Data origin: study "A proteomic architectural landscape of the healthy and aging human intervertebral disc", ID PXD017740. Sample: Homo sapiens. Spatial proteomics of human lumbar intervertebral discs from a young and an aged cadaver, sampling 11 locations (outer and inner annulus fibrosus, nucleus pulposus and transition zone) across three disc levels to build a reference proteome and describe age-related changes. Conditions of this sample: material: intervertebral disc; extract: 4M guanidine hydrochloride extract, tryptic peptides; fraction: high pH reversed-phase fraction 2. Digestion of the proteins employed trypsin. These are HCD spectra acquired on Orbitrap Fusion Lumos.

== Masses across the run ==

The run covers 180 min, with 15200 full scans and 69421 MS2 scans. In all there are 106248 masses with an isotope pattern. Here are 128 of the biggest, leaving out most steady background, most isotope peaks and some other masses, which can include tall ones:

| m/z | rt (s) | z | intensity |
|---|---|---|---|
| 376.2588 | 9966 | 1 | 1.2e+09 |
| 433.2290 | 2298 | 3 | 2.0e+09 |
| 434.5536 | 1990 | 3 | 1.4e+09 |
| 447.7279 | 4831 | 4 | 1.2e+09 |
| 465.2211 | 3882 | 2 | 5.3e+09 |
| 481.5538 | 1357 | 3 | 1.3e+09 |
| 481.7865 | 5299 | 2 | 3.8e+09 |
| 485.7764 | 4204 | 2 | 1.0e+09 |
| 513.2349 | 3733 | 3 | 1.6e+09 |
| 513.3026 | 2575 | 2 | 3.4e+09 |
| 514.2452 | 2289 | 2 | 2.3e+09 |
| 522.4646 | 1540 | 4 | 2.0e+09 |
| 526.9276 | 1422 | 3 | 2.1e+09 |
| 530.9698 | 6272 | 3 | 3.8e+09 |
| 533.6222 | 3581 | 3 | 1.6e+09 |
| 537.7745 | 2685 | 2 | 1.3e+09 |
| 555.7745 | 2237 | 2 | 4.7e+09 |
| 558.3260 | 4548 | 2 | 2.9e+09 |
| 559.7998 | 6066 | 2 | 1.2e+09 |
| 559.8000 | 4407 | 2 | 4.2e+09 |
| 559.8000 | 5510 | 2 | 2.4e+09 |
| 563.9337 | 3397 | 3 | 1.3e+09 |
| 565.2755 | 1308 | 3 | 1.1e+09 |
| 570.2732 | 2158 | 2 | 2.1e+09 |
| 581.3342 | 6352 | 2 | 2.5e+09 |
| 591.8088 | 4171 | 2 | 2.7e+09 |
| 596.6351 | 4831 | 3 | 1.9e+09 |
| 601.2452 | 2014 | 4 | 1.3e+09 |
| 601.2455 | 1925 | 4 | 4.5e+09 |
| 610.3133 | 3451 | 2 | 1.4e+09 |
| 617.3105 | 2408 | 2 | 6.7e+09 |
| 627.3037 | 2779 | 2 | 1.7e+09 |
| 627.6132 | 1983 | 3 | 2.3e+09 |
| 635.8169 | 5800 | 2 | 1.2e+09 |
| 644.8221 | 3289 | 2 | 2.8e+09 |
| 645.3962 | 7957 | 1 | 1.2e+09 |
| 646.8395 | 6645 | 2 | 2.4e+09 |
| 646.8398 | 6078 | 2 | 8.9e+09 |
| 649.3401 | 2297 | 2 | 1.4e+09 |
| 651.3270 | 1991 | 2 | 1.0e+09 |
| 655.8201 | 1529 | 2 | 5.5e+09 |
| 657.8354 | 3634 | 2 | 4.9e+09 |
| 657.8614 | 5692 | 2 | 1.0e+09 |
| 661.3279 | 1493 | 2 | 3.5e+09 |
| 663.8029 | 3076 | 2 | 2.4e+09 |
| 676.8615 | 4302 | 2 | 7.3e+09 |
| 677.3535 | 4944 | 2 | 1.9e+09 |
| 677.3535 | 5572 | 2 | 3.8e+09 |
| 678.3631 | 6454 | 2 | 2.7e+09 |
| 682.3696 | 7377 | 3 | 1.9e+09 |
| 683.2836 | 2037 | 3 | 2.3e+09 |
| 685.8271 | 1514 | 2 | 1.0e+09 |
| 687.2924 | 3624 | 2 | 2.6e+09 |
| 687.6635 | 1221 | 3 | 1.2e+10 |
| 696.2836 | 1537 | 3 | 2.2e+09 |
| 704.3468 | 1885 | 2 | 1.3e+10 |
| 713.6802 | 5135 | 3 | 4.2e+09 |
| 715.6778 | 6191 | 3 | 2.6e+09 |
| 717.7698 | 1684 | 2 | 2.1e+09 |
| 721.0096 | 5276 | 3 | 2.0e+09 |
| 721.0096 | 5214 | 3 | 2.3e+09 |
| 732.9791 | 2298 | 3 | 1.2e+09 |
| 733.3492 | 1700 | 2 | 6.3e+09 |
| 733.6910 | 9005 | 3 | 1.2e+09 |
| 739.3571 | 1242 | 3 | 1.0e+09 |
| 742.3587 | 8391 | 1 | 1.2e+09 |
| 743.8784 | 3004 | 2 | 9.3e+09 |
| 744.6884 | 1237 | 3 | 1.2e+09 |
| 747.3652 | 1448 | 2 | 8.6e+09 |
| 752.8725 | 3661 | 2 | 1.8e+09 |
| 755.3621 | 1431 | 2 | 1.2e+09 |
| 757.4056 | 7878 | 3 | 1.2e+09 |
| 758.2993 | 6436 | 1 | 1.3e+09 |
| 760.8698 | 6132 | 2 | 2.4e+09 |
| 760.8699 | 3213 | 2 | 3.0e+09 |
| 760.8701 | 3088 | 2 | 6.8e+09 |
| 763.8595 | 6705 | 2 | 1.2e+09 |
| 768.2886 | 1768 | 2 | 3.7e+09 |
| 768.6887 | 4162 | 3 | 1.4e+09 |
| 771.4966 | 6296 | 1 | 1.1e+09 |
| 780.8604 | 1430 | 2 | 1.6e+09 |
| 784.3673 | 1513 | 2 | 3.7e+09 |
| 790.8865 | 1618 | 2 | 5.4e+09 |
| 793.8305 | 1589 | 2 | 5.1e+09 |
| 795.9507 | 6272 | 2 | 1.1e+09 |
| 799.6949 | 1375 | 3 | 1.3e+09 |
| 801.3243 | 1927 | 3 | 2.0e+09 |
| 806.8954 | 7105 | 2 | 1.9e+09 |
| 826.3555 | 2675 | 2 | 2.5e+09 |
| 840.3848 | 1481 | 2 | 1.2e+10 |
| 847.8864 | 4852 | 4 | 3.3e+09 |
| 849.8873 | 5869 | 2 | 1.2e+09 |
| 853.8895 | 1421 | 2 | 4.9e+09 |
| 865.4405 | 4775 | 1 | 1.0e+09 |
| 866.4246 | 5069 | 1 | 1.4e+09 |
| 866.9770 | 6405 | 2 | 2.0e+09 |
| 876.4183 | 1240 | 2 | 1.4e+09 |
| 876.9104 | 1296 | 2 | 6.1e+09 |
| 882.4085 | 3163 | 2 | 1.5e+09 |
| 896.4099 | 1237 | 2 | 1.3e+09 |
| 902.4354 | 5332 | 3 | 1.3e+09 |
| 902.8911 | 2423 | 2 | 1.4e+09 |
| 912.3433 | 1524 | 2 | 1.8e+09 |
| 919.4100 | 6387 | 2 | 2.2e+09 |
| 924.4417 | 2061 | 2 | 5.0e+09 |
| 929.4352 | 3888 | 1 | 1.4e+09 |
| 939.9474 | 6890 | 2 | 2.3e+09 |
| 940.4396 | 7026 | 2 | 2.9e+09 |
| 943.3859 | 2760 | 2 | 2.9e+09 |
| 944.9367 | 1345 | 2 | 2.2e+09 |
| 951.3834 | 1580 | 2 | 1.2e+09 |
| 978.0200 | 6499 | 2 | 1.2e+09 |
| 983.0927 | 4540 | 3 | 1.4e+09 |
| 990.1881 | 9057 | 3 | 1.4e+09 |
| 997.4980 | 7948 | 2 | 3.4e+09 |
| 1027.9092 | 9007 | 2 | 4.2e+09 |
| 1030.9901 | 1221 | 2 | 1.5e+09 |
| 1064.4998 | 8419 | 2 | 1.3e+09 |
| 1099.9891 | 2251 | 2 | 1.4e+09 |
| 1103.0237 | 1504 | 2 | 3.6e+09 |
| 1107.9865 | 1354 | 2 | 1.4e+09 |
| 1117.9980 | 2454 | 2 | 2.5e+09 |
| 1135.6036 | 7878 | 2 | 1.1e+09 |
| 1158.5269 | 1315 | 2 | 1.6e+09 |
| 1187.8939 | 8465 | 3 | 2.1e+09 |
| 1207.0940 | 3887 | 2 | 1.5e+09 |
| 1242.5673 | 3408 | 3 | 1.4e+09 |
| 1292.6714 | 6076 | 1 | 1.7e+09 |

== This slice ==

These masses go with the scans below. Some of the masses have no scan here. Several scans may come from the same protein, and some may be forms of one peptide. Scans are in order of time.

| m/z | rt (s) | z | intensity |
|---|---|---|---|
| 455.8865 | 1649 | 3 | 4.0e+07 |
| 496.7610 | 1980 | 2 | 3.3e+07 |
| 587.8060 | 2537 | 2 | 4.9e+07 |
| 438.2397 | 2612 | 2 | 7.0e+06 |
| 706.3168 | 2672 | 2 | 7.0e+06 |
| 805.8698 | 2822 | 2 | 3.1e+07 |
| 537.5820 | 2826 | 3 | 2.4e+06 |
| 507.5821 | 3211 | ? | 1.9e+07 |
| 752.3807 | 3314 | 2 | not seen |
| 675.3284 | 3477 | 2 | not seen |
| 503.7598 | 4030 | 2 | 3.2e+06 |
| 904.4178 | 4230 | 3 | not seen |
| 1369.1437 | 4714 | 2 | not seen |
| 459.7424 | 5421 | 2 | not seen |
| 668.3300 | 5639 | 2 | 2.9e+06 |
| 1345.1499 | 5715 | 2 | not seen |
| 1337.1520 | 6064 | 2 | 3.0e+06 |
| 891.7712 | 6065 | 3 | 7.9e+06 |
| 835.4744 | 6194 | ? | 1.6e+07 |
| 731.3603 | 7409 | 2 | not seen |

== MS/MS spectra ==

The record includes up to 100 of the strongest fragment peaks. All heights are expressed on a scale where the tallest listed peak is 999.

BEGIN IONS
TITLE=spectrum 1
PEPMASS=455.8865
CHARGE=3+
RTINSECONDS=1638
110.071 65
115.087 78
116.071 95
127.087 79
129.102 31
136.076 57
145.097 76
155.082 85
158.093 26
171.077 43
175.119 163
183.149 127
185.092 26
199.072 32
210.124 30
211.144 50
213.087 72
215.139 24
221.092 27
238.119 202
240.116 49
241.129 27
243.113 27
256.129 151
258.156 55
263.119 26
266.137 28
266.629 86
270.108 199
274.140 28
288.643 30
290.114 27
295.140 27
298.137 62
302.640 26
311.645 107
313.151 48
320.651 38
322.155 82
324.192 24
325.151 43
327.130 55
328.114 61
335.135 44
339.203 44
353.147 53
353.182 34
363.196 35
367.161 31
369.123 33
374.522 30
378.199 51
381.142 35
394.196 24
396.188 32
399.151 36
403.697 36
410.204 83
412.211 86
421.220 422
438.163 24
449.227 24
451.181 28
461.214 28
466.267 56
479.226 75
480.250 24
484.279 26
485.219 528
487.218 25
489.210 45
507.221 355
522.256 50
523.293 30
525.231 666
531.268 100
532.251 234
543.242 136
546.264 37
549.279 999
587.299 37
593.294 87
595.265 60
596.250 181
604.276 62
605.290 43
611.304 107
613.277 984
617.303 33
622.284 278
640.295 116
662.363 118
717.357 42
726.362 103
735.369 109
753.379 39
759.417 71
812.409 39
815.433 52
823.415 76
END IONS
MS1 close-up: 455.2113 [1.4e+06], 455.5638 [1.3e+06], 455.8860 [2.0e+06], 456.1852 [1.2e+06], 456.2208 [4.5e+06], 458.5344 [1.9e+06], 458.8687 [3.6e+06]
Labelled peaks: none made
Plausible peptides: unassigned

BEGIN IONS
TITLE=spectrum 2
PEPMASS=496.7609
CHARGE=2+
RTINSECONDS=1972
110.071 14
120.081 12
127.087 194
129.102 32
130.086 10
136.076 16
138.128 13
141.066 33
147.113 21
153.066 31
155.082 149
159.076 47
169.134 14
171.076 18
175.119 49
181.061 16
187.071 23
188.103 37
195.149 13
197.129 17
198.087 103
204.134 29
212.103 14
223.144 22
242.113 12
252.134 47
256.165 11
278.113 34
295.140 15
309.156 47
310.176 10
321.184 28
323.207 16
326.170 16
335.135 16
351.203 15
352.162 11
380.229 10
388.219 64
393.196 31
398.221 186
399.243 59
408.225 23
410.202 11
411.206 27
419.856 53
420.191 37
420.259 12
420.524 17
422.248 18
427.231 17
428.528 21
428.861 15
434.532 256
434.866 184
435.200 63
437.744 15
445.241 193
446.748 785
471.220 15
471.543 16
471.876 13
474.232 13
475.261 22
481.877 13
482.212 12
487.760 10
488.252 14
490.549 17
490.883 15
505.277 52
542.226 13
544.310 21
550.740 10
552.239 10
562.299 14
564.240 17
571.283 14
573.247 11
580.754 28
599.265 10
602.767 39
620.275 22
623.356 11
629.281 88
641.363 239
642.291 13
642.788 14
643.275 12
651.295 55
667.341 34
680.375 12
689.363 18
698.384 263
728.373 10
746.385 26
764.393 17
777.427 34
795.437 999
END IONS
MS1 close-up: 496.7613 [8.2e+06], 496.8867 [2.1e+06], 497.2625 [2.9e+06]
Labelled peaks: 147.113 [y1 +K], 204.134 [y2 +G], 388.219 [y4 +PS], 445.241 [y5 +G], 544.310 [y6 +V], 641.363 [y7 +P], 321.184 [y7(2+)], 698.384 [y8 +G], 795.437 [y9 +P], 398.221 [y9(2+)], 446.748 [y10(2+) +P], 198.087 [b2 +[+43.0058]-GP], 295.140 [b3 +P], 352.162 [b4 +G], 129.102 [y1-H2O], 130.086 [y1-NH3], 427.231 [y5-H2O], 623.356 [y7-H2O], 680.375 [y8-H2O], 777.427 [y9-H2O], 437.744 [y10-H2O(2+)], 487.760 [p-H2O(2+)], 488.252 [p-NH3(2+)], 127.087 [internal PG-CO], 155.082 [internal PG], 169.134 [internal PV-CO], 197.129 [internal PV], 242.113 [internal GPS], 252.134 [internal PPG], 351.203 [internal PGPV], 408.225 [internal PGPVG], 505.277 [internal PPGPVG]
Plausible peptides:
#1 [+43.0058]-GPPGPVGPSGK 80%
#2 another sequence or form 20%
Protein: Collagen alpha-1(II) chain (COL2A1, P02458) (or a close relative), if the peptide is right

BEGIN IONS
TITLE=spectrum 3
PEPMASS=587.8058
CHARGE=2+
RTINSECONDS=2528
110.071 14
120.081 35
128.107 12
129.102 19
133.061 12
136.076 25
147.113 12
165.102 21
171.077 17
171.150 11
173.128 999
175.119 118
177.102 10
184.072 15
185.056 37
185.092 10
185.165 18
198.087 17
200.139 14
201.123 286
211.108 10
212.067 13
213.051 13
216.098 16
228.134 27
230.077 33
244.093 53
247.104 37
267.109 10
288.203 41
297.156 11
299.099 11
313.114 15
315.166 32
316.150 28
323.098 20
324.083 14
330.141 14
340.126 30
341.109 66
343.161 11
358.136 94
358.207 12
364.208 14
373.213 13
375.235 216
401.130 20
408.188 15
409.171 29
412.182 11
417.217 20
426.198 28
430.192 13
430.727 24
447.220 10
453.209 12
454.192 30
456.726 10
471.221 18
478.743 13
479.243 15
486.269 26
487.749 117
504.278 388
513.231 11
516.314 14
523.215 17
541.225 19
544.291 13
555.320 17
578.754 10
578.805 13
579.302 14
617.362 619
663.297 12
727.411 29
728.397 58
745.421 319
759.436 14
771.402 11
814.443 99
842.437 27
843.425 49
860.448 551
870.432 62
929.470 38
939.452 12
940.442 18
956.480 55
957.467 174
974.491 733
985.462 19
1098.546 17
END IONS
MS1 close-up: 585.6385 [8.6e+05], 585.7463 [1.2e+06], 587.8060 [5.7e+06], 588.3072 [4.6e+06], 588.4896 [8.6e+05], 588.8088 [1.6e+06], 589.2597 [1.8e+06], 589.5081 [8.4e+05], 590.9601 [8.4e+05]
Labelled peaks: 175.119 [y1 +R], 288.203 [y2 +I], 375.235 [y3 +S], 504.278 [y4 +E], 617.362 [y5 +I], 745.421 [y6 +Q], 373.213 [y6(2+)], 860.448 [y7 +N[+0.9840]], 430.727 [y7(2+)], 974.491 [y8 +N], 487.749 [y8(2+)], 544.291 [y9(2+) +L], 201.123 [b2 +SL], 315.166 [b3 +N], 430.192 [b4 +N[+0.9840]], 358.207 [y3-NH3], 486.269 [y4-H2O], 727.411 [y6-H2O], 728.397 [y6-NH3], 364.208 [y6-H2O(2+)], 842.437 [y7-H2O], 843.425 [y7-NH3], 956.480 [y8-H2O], 957.467 [y8-NH3], 478.743 [y8-H2O(2+)], 297.156 [b3-H2O], 412.182 [b4-H2O], 541.225 [b5-NH3], 173.128 [a2], 578.805 [p-H2O(2+)], 200.139 [internal LN-CO], 216.098 [internal N[+0.9840]Q-CO], 228.134 [internal LN], 230.077 [internal NN[+0.9840]], 244.093 [internal N[+0.9840]Q], 343.161 [internal LNN[+0.9840]], 358.136 [internal NN[+0.9840]Q], 471.221 [internal LNN[+0.9840]Q], 479.243 [y8-H2O(2+) isotope], 579.302 [p-H2O(2+) isotope]
Plausible peptides:
#1 SLNN[+0.9840]QIESIR 99%
Protein: Collagen alpha-1(II) chain (COL2A1, P02458)

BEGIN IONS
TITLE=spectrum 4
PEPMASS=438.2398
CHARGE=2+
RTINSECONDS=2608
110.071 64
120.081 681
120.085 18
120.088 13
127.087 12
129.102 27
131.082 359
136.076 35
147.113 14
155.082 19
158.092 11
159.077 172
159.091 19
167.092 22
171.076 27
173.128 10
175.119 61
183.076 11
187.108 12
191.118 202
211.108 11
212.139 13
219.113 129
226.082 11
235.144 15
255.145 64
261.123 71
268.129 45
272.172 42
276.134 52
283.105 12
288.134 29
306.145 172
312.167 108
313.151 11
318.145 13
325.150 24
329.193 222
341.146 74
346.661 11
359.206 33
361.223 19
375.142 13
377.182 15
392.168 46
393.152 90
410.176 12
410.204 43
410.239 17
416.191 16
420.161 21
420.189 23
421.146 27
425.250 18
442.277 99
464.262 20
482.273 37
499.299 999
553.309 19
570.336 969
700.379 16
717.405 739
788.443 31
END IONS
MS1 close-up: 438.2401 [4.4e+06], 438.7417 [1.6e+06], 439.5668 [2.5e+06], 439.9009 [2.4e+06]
Labelled peaks: 175.119 [y1 +R], 272.172 [y2 +P], 329.193 [y3 +G], 442.277 [y4 +L], 499.299 [y5 +G], 570.336 [y6 +A], 717.405 [y7 +F], 359.206 [y7(2+)], 788.443 [y8 +A], 159.077 [b2 +SA], 306.145 [b3 +F], 377.182 [b4 +A], 158.092 [y1-NH3], 255.145 [y2-NH3], 312.167 [y3-NH3], 425.250 [y4-NH3], 482.273 [y5-NH3], 553.309 [y6-NH3], 700.379 [y7-NH3], 288.134 [b3-H2O], 416.191 [b5-H2O], 131.082 [a2], 127.087 [internal GP-CO], 155.082 [internal GP], 191.118 [internal AF-CO], 219.113 [internal AF], 276.134 [internal FAG], 120.081 [immonium F]
Plausible peptides:
#1 SAFAGLGPR 99%
Protein: Collagen alpha-1(II) chain (COL2A1, P02458)

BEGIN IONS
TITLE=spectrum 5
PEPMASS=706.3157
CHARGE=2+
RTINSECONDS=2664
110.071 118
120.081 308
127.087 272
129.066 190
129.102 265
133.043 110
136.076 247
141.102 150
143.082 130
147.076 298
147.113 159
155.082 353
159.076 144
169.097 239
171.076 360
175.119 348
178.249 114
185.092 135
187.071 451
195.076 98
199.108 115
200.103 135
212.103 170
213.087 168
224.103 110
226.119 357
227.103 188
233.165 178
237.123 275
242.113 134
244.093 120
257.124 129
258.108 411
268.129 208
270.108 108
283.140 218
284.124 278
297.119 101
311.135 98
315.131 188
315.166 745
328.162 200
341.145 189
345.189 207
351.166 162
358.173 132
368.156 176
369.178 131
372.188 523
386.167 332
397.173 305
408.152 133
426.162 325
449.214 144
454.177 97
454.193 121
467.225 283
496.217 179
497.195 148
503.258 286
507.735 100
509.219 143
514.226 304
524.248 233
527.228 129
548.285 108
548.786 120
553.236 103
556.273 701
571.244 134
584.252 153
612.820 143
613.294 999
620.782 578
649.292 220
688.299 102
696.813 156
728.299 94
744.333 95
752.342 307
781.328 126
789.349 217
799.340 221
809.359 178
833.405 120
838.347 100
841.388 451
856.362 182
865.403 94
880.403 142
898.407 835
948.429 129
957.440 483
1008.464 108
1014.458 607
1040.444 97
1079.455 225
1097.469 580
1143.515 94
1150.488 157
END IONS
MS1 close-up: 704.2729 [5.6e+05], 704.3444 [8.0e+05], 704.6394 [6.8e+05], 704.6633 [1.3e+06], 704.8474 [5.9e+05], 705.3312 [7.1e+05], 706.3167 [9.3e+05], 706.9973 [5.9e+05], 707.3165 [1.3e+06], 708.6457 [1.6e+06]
Labelled peaks: 147.076 [y2 +GA], 315.166 [y4 +PA], 372.188 [y5 +G], 556.273 [y7 +PS], 613.294 [y8 +G], 744.333 [y9 +M], 841.388 [y10 +P], 898.407 [y11 +G], 187.071 [b2 +GE], 258.108 [b3 +A], 315.131 [b4 +G], 386.167 [b5 +A], 514.226 [b6 +Q], 571.244 [b7 +G], 799.340 [b9 +PM], 856.362 [b10 +G], 1040.444 [b12 +PS], 1097.469 [b13 +G], 129.066 [y2-H2O], 200.103 [y3-H2O], 880.403 [y11-H2O], 1008.464 [y12-H2O], 297.119 [b4-H2O], 368.156 [b5-H2O], 496.217 [b6-H2O], 497.195 [b6-NH3], 553.236 [b7-H2O], 781.328 [b9-H2O], 838.347 [b10-H2O], 1079.455 [b13-H2O], 159.076 [a2], 358.173 [a5], 224.103 [internal GPS-H2O], 226.119 [internal GPA], 242.113 [internal GPS], 257.124 [internal GAQ], 283.140 [internal QGP], 328.162 [internal AGAQ], 467.225 [internal PSGPAG], 527.228 [internal PMGPSG]
Plausible peptides:
#1 GEAGAQGPMGPSGPAGA 99%
Protein: Collagen alpha-1(II) chain (COL2A1, P02458)

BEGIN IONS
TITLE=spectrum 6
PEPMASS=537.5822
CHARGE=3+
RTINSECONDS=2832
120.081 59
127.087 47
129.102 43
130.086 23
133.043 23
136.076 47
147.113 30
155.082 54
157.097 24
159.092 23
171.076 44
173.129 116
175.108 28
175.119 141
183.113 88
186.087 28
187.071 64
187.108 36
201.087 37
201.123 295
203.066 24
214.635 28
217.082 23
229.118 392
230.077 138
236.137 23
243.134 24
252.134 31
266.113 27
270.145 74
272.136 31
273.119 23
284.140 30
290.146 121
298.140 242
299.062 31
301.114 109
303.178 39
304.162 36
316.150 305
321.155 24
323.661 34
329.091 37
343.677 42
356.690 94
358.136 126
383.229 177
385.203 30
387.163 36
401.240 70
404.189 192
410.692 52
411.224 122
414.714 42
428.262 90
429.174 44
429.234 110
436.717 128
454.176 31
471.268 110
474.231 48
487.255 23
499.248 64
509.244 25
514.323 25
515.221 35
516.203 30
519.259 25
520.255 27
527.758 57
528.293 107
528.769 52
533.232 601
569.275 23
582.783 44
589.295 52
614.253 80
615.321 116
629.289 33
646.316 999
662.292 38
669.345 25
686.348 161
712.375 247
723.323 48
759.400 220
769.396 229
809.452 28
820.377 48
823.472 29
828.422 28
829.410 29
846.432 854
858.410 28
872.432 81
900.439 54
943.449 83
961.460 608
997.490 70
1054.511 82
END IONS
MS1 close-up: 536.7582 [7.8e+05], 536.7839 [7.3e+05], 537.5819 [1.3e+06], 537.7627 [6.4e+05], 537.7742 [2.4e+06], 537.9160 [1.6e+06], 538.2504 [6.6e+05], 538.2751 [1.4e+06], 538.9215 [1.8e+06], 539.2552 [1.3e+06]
Labelled peaks: 175.119 [y1 +R], 303.178 [y3 +GA], 471.268 [y5 +PA], 236.137 [y5(2+)], 528.293 [y6 +G], 615.321 [y7 +S], 712.375 [y8 +P], 356.690 [y8(2+)], 769.396 [y9 +G], 385.203 [y9(2+)], 900.439 [y10 +M], 997.490 [y11 +P], 499.248 [y11(2+)], 1054.511 [y12 +G], 527.758 [y12(2+)], 230.077 [b2 +[+43.0058]-GE], 301.114 [b3 +A], 358.136 [b4 +G], 429.174 [b5 +A], 614.253 [b7 +QG], 582.783 [y13-H2O(2+)], 273.119 [a3]
Plausible peptides:
#1 [+43.0058]-GEAGAQGPMGPSGPAGAR 85%
#2 another sequence or form 15%
Protein: Collagen alpha-1(II) chain (COL2A1, P02458)

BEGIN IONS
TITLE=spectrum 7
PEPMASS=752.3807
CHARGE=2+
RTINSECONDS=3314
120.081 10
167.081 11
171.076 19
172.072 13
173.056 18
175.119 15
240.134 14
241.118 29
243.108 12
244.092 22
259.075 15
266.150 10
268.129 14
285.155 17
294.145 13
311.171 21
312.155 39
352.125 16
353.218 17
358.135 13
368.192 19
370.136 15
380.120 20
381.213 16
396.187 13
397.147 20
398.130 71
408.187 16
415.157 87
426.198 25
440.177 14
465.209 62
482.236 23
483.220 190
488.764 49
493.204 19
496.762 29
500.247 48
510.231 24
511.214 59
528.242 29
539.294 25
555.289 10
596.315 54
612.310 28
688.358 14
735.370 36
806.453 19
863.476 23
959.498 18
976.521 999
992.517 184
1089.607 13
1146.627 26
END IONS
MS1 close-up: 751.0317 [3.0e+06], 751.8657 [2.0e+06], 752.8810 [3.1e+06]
Labelled peaks: none made
Plausible peptides: no confident match

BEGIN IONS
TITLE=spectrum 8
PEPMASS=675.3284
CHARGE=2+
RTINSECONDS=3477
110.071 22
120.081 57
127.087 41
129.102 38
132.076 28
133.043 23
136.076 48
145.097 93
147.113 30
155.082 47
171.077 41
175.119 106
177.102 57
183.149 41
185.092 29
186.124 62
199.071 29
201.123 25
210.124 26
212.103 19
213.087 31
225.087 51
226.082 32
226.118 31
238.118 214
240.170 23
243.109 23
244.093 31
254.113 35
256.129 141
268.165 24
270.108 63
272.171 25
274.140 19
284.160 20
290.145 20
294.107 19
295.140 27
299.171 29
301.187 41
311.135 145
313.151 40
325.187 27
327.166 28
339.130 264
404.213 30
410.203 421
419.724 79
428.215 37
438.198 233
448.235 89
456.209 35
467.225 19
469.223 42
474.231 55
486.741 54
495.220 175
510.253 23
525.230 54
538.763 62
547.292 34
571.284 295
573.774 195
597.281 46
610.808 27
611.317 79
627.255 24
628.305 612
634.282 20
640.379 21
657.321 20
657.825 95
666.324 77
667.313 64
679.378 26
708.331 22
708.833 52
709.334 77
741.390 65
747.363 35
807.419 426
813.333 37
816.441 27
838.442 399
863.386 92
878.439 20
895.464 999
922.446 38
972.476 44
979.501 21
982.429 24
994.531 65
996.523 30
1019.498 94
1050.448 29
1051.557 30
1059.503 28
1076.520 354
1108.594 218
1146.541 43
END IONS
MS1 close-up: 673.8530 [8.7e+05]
Labelled peaks: none made
Plausible peptides: no peptide assigned

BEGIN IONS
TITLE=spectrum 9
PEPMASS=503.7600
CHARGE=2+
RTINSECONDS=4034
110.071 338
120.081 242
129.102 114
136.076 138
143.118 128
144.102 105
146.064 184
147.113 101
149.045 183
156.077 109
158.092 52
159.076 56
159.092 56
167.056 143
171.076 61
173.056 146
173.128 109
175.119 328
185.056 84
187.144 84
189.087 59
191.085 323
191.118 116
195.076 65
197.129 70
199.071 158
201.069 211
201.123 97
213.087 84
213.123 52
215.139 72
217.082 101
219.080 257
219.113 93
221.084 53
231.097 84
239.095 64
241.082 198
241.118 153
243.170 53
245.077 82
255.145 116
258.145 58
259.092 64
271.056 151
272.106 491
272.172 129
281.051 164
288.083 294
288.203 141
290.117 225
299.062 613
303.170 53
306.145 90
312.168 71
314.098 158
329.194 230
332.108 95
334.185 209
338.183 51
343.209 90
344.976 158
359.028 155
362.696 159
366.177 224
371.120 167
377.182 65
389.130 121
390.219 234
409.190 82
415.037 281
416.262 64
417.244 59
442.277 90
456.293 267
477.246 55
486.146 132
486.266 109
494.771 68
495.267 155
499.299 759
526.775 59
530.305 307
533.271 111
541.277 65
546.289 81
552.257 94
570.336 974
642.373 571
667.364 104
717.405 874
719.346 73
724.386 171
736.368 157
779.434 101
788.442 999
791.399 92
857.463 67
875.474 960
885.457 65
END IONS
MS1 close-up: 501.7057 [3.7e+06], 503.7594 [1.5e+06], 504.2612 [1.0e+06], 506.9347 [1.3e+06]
Compared with scan 4, this peptide measures about 131.04 Da heavier. The peaks in common include that scan's y1, y2, y3, y4, y5, y6, y7 and y8. Shifted by that mass: scan 4's b2 to 290.117 (b3 here).
Labelled peaks: 175.119 [y1 +R], 272.172 [y2 +P], 329.194 [y3 +G], 442.277 [y4 +L], 499.299 [y5 +G], 570.336 [y6 +A], 717.405 [y7 +F], 788.442 [y8 +A], 875.474 [y9 +S], 219.080 [b2 +MS], 290.117 [b3 +A], 158.092 [y1-NH3], 255.145 [y2-NH3], 312.168 [y3-NH3], 857.463 [y9-H2O], 201.069 [b2-H2O], 272.106 [b3-H2O], 191.085 [a2], 159.076 [internal SA], 191.118 [internal AF-CO], 219.113 [internal AF], 306.145 [internal SAF], 377.182 [internal SAFA], 120.081 [immonium F]
Plausible peptides:
#1 MSAFAGLGPR 99%
Protein: Collagen alpha-1(II) chain (COL2A1, P02458)

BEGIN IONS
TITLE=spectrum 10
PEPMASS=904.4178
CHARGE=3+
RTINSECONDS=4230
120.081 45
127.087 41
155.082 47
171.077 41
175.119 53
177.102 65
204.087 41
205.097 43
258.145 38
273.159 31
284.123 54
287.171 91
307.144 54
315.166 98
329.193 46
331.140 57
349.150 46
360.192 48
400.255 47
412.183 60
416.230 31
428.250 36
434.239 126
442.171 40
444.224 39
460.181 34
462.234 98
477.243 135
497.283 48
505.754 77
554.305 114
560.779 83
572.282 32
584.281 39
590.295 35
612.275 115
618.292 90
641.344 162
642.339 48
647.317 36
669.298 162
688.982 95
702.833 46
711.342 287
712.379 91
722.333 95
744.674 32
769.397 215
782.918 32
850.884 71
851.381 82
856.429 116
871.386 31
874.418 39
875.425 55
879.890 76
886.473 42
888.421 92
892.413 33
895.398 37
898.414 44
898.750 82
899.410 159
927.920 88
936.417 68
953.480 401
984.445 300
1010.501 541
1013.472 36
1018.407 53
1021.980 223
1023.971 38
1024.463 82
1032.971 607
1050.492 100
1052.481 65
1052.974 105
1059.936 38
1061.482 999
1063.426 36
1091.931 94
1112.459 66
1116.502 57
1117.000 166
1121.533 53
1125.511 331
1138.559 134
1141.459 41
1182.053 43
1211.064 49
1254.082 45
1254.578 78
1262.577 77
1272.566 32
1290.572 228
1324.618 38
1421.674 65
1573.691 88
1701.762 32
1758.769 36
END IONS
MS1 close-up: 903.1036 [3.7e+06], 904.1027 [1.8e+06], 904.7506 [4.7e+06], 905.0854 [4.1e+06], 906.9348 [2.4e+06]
Labelled peaks: 175.119 [y1 +R], 329.193 [y3 +GP], 953.480 [y11], 477.243 [y11(2+)], 1010.501 [y12 +G], 505.754 [y12(2+)], 1138.559 [y13 +Q], 1254.082 [y28(2+)], 205.097 [b2 +GF], 1573.691 [b17], 1701.762 [b18 +Q], 1758.769 [b19 +G], 1121.533 [y13-NH3], 560.779 [y13-H2O(2+)], 177.102 [a2], 898.414 [p-H2O(3+)], 898.750 [p-NH3(3+)], 120.081 [immonium F], 1254.578 [y28(2+) isotope]
Plausible peptides:
#1 GFTGLQGLPGPPGPSGDQGASGPAGPSGPR plus a calcium ion in place of two protons (+37.947 Da), site not determined 40%
#2 another sequence or form 60%
Protein: Collagen alpha-1(II) chain (COL2A1, P02458), if the peptide is right

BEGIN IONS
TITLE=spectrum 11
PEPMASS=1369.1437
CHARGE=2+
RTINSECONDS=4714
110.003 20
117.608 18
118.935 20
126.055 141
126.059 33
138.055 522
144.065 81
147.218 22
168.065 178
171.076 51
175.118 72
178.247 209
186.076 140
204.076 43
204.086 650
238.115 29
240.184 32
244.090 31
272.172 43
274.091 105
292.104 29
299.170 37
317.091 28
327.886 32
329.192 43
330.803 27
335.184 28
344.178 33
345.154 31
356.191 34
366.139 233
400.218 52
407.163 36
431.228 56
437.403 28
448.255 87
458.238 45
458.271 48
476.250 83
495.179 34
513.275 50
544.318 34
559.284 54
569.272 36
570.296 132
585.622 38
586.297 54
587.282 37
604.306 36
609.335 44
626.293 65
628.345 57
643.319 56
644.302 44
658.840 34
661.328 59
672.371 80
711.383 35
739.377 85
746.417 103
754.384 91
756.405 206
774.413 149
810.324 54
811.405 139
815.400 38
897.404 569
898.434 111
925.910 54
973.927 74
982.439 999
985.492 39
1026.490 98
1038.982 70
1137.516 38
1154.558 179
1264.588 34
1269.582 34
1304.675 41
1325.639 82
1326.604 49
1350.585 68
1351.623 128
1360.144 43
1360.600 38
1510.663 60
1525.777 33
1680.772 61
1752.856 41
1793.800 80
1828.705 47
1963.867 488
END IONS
Labelled peaks: 175.118 [y1 +R], 272.172 [y2 +P], 329.192 [y3 +G], 513.275 [y5 +PS], 570.296 [y6 +G], 754.384 [y8 +P[+15.9949]A], 811.405 [y9 +G], 898.434 [y10 +S], 1026.490 [y12 +GA], 1154.558 [y13 +Q], 1269.582 [y14 +D], 1326.604 [y15 +G], 1510.663 [y17 +PS], 1680.772 [y19 +P[+15.9949]G], 1793.800 [y20 +P[+15.9949]], 897.404 [y20(2+)], 925.910 [y21(2+) +G], 1963.867 [y22 +P[+15.9949]], 982.439 [y22(2+)], 1038.982 [y23(2+) +L], 476.250 [b5], 604.306 [b6 +Q], 661.328 [b7 +G], 774.413 [b8 +L], 1137.516 [y13-NH3], 973.927 [y22-NH3(2+)], 345.154 [b4-H2O], 458.238 [b5-H2O], 586.297 [b6-H2O], 587.282 [b6-NH3], 643.319 [b7-H2O], 644.302 [b7-NH3], 756.405 [b8-H2O], 448.255 [a5], 746.417 [a8], 1360.144 [p-H2O(2+)], 171.076 [internal P[+15.9949]G], 244.090 [internal DQ], 299.170 [internal GLQ], 356.191 [internal GLQG], 400.218 [internal TGLQ]
Plausible peptides:
#1 GFTGLQGLP[+15.9949]GP[+15.9949]P[+15.9949]GPSGDQGASGP[+15.9949]AGPSGPR 70%
#2 another sequence or form 30%
Protein: Collagen alpha-1(II) chain (COL2A1, P02458), if the peptide is right

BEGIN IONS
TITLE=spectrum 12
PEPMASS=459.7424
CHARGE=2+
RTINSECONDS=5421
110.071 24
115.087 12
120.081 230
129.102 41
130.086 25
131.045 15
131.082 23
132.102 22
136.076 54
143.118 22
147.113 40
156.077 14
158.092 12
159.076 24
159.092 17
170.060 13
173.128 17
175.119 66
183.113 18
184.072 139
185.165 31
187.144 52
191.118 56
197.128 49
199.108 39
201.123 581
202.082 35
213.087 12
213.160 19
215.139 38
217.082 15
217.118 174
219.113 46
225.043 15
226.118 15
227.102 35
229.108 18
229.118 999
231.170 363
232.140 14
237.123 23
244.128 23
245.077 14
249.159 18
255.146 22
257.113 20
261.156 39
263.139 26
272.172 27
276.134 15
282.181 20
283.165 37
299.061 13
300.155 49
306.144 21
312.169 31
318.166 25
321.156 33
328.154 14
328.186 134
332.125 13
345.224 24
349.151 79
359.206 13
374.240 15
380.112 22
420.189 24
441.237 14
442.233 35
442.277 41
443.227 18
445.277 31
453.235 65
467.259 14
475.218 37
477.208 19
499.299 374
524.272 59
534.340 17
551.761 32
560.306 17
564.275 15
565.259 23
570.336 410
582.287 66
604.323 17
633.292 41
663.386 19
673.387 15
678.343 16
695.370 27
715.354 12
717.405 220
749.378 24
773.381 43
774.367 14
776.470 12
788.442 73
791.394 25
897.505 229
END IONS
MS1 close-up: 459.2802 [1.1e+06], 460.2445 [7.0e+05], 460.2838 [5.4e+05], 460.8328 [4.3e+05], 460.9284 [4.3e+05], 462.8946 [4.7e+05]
Against scan 4, the neutral mass is about 43.01 Da heavier. Recurring here: that scan's y1, y2, y4, y5, y6, y7, y7(2+) and y8. Moved by the same mass: scan 4's b2 to 202.082, b3 to 349.151, b4 to 420.189.
Labelled peaks: 175.119 [y1 +R], 272.172 [y2 +P], 442.277 [y4 +LG], 499.299 [y5 +G], 570.336 [y6 +A], 717.405 [y7 +F], 359.206 [y7(2+)], 788.442 [y8 +A], 131.045 [b1 +[+43.0058]-S], 202.082 [b2 +A], 349.151 [b3 +F], 420.189 [b4 +A], 477.208 [b5 +G], 158.092 [y1-NH3], 255.146 [y2-NH3], 312.169 [y3-NH3], 184.072 [b2-H2O], 321.156 [a3], 276.134 [internal FAG], 120.081 [immonium F]
Plausible peptides:
#1 [+43.0058]-SAFAGLGPR 90%
Protein: Collagen alpha-1(II) chain (COL2A1, P02458)

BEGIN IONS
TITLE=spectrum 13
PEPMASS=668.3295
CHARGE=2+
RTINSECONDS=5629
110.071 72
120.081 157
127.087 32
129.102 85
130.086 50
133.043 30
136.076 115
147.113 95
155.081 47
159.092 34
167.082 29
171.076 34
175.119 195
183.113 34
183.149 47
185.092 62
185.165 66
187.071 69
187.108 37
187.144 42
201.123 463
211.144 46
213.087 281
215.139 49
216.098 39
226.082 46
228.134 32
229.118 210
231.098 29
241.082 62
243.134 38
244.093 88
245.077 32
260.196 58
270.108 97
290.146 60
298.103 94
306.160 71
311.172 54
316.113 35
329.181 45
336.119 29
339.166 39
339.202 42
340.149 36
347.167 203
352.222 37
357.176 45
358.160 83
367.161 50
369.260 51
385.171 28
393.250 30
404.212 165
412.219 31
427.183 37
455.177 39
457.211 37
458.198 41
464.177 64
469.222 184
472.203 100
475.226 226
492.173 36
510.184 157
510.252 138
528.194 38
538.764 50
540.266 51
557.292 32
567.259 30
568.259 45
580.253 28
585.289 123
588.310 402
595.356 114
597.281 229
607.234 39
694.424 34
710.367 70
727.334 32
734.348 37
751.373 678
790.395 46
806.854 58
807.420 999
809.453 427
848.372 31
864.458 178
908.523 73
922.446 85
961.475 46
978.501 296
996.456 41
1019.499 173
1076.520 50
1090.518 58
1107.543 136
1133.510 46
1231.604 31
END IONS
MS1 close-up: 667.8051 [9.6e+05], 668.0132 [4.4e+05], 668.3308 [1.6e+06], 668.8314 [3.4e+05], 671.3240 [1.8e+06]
Labelled peaks: 175.119 [y1 +R], 306.160 [y2 +M], 469.222 [y3 +Y], 597.281 [y4 +Q], 710.367 [y5 +L], 807.420 [y6 +P], 404.212 [y6(2+)], 922.446 [y7 +D], 1019.499 [y8 +P], 510.252 [y8(2+)], 1076.520 [y9 +G], 538.764 [y9(2+)], 412.219 [b4], 580.253 [y4-NH3], 790.395 [y6-NH3], 270.108 [internal GPD], 339.202 [internal PLQ], 367.161 [internal GPDP], 136.076 [immonium Y]
Plausible peptides:
#1 EKGPDPLQYMR picked at isotope +2 90%
Protein: Collagen alpha-1(II) chain (COL2A1, P02458)

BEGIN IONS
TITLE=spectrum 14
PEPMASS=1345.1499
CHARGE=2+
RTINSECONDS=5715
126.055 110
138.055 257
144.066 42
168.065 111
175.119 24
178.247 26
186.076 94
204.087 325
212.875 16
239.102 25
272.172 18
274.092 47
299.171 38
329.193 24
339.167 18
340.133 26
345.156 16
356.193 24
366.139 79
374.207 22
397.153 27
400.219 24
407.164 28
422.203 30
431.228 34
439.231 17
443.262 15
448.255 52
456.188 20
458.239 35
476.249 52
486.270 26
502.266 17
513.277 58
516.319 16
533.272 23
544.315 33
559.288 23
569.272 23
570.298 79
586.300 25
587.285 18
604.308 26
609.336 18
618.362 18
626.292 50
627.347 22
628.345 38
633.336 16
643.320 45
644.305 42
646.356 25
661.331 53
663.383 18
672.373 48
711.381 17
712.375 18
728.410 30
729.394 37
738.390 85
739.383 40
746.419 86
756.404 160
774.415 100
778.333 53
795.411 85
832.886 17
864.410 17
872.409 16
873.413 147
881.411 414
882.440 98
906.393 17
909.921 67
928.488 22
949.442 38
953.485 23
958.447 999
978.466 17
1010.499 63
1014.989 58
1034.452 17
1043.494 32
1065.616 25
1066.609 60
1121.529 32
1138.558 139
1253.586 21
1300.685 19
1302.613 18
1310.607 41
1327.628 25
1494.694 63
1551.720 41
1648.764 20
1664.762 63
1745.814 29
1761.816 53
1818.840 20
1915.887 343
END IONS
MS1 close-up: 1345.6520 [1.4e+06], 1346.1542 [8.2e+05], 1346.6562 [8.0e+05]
Labelled peaks: 175.119 [y1 +R], 272.172 [y2 +P], 329.193 [y3 +G], 513.277 [y5 +PS], 570.298 [y6 +G], 738.390 [y8 +PA], 795.411 [y9 +G], 882.440 [y10 +S], 953.485 [y11 +A], 1010.499 [y12 +G], 1138.558 [y13 +Q], 1253.586 [y14 +D], 1310.607 [y15 +G], 1494.694 [y17 +PS], 1664.762 [y19 +P[+15.9949]G], 832.886 [y19(2+)], 1761.816 [y20 +P], 881.411 [y20(2+)], 1818.840 [y21 +G], 909.921 [y21(2+)], 1915.887 [y22 +P], 958.447 [y22(2+)], 1014.989 [y23(2+) +L], 1043.494 [y24(2+) +G], 476.249 [b5], 604.308 [b6 +Q], 661.331 [b7 +G], 774.415 [b8 +L], 928.488 [b10 +PG], 1121.529 [y13-NH3], 872.409 [y20-H2O(2+)], 949.442 [y22-H2O(2+)], 345.156 [b4-H2O], 458.239 [b5-H2O], 586.300 [b6-H2O], 587.285 [b6-NH3], 643.320 [b7-H2O], 644.305 [b7-NH3], 756.404 [b8-H2O], 448.255 [a5], 633.336 [a7], 746.419 [a8], 299.171 [internal GLQ], 339.167 [internal PSGP], 356.193 [internal GLQG], 400.219 [internal TGLQ], 422.203 [internal PGPP[+15.9949]G]
Plausible peptides:
#1 GFTGLQGLPGPP[+15.9949]GPSGDQGASGPAGPSGPR 75%
#2 another sequence or form 25%
Protein: Collagen alpha-1(II) chain (COL2A1, P02458), if the peptide is right

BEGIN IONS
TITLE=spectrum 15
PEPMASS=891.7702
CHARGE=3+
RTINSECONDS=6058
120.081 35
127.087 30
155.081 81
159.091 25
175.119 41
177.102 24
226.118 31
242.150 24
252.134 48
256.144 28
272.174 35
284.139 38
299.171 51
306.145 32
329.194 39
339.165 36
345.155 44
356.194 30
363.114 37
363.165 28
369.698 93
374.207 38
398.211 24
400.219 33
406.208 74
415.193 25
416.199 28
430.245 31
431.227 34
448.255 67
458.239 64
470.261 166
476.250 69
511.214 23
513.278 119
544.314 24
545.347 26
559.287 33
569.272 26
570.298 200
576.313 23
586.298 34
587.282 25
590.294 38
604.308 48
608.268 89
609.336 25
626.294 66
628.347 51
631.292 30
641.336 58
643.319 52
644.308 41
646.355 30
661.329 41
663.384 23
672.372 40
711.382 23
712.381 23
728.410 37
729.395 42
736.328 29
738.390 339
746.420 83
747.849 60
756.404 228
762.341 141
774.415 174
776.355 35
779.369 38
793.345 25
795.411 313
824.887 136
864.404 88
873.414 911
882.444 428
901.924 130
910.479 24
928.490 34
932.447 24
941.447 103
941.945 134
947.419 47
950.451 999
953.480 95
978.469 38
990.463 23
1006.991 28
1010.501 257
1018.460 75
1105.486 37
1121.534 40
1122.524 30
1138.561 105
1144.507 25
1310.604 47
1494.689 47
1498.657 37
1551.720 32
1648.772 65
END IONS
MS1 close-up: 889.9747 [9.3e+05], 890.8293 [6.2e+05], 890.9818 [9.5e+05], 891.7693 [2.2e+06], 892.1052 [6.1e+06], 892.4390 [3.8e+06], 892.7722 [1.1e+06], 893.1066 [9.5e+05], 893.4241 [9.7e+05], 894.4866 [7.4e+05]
Labelled peaks: 175.119 [y1 +R], 272.174 [y2 +P], 329.194 [y3 +G], 513.278 [y5 +PS], 570.298 [y6 +G], 641.336 [y7 +A], 738.390 [y8 +P], 369.698 [y8(2+)], 795.411 [y9 +G], 398.211 [y9(2+)], 882.444 [y10 +S], 953.480 [y11 +A], 1010.501 [y12 +G], 1138.561 [y13 +Q], 1310.604 [y15 +GD], 1494.689 [y17 +PS], 747.849 [y17(2+)], 1551.720 [y18 +G], 776.355 [y18(2+)], 1648.772 [y19 +P], 824.887 [y19(2+)], 873.414 [y20(2+) +P], 901.924 [y21(2+) +G], 950.451 [y22(2+) +P], 1006.991 [y23(2+) +L], 306.145 [b3 +GFT], 363.165 [b4 +G], 476.250 [b5 +L], 604.308 [b6 +Q], 661.329 [b7 +G], 774.415 [b8 +L], 928.490 [b10 +PG], 1121.534 [y13-NH3], 864.404 [y20-H2O(2+)], 941.447 [y22-H2O(2+)], 941.945 [y22-NH3(2+)], 345.155 [b4-H2O], 458.239 [b5-H2O], 586.298 [b6-H2O], 587.282 [b6-NH3], 643.319 [b7-H2O], 644.308 [b7-NH3], 756.404 [b8-H2O], 910.479 [b10-H2O], 177.102 [a2], 448.255 [a5], 576.313 [a6], 746.420 [a8], 127.087 [internal PG-CO], 155.081 [internal PG], 226.118 [internal GPA], 242.150 [internal LQ], 252.134 [internal PGP], 299.171 [internal GLQ], 339.165 [internal PGPS], 356.194 [internal GLQG], 400.219 [internal TGLQ], 406.208 [internal PGPPG], 511.214 [internal PGPSGD], 120.081 [immonium F]
Plausible peptides:
#1 GFTGLQGLPGPPGPSGDQGASGPAGPSGPR 99%
Protein: Collagen alpha-1(II) chain (COL2A1, P02458)

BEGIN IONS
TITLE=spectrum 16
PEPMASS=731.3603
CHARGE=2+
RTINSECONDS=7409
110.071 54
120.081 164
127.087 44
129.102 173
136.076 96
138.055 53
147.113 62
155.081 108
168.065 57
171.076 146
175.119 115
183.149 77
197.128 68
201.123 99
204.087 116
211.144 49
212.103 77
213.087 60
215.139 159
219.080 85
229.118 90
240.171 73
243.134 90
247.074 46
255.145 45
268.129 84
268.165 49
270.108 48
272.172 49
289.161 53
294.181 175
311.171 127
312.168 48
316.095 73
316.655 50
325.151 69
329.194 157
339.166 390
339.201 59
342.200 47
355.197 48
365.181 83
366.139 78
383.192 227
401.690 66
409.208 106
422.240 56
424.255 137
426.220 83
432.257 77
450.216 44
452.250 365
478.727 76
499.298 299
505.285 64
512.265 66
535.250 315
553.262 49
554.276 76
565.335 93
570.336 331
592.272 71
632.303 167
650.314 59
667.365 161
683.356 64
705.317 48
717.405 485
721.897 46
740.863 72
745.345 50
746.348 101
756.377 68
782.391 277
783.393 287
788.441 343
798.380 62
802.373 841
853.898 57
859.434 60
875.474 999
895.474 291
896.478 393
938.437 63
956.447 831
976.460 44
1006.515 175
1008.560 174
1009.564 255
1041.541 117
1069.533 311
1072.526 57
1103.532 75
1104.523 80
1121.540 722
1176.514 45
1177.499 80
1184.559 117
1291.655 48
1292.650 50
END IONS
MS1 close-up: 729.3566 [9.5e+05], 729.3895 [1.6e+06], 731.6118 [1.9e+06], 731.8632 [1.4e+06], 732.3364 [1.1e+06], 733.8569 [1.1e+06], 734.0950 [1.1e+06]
Compared with scan 9, this peptide measures about 455.20 Da heavier. Recurring here: scan 9's y1, y2, y3, y5, y6, y7, y8 and y9.
Labelled peaks: 175.119 [y1 +R], 272.172 [y2 +P], 329.194 [y3 +G], 499.298 [y5 +GL], 570.336 [y6 +A], 717.405 [y7 +F], 788.441 [y8 +A], 875.474 [y9 +S], 1006.515 [y10 +M], 1121.540 [y11 +D], 1291.655 [y13 +GI], 171.076 [b2 +GP[+15.9949]], 255.145 [y2-NH3], 312.168 [y3-NH3], 1103.532 [y11-H2O], 1104.523 [y11-NH3], 268.165 [internal LGP], 120.081 [immonium F], 1292.650 [y13 isotope]
Plausible peptides:
#1 GP[+15.9949]GIDMSAFAGLGPR 99%
Protein: Collagen alpha-1(II) chain (COL2A1, P02458)

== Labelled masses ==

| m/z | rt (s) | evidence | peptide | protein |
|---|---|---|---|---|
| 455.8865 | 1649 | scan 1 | unlabelled | - |
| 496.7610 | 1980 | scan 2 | [+43.0058]-GPPGPVGPSGK (uncertain) | COL2A1 (or a close relative), if the peptide is right |
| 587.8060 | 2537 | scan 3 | SLNN[+0.9840]QIESIR | COL2A1 |
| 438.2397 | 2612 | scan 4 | SAFAGLGPR | COL2A1 |
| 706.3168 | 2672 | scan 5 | GEAGAQGPMGPSGPAGA | COL2A1 |
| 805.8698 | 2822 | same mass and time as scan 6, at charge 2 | [+43.0058]-GEAGAQGPMGPSGPAGAR | COL2A1 |
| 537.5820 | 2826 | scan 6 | [+43.0058]-GEAGAQGPMGPSGPAGAR | COL2A1 |
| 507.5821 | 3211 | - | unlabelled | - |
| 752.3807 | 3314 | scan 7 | unlabelled | - |
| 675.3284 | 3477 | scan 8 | unlabelled | - |
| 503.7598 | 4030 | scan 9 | MSAFAGLGPR | COL2A1 |
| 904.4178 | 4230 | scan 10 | GFTGLQGLPGPPGPSGDQGASGPAGPSGPR, carrying a calcium ion in place of two protons (+37.947 Da) at an undetermined site (only a guess) | COL2A1, if the peptide is right |
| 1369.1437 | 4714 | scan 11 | GFTGLQGLP[+15.9949]GP[+15.9949]P[+15.9949]GPSGDQGASGP[+15.9949]AGPSGPR (uncertain) | COL2A1, if the peptide is right |
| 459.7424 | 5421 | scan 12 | [+43.0058]-SAFAGLGPR | COL2A1 |
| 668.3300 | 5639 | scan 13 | EKGPDPLQYMR picked at isotope +2 | COL2A1 |
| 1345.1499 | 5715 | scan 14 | GFTGLQGLPGPP[+15.9949]GPSGDQGASGPAGPSGPR (uncertain) | COL2A1, if the peptide is right |
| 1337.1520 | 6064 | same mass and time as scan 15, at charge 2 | GFTGLQGLPGPPGPSGDQGASGPAGPSGPR | COL2A1 |
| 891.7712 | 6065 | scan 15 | GFTGLQGLPGPPGPSGDQGASGPAGPSGPR | COL2A1 |
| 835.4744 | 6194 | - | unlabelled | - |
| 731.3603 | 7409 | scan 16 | GP[+15.9949]GIDMSAFAGLGPR | COL2A1 |

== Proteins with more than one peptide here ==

- Scans 3, 4, 5, 6, 9, 12, 13, 15 and 16: 8 peptides of Collagen alpha-1(II) chain (COL2A1, P02458). These scans cover residues 1089-1106, 1134-1163, 1215-1240 and 1261-1270 of its 1487 residues. Scans 2, 10, 11 and 14 may belong here too.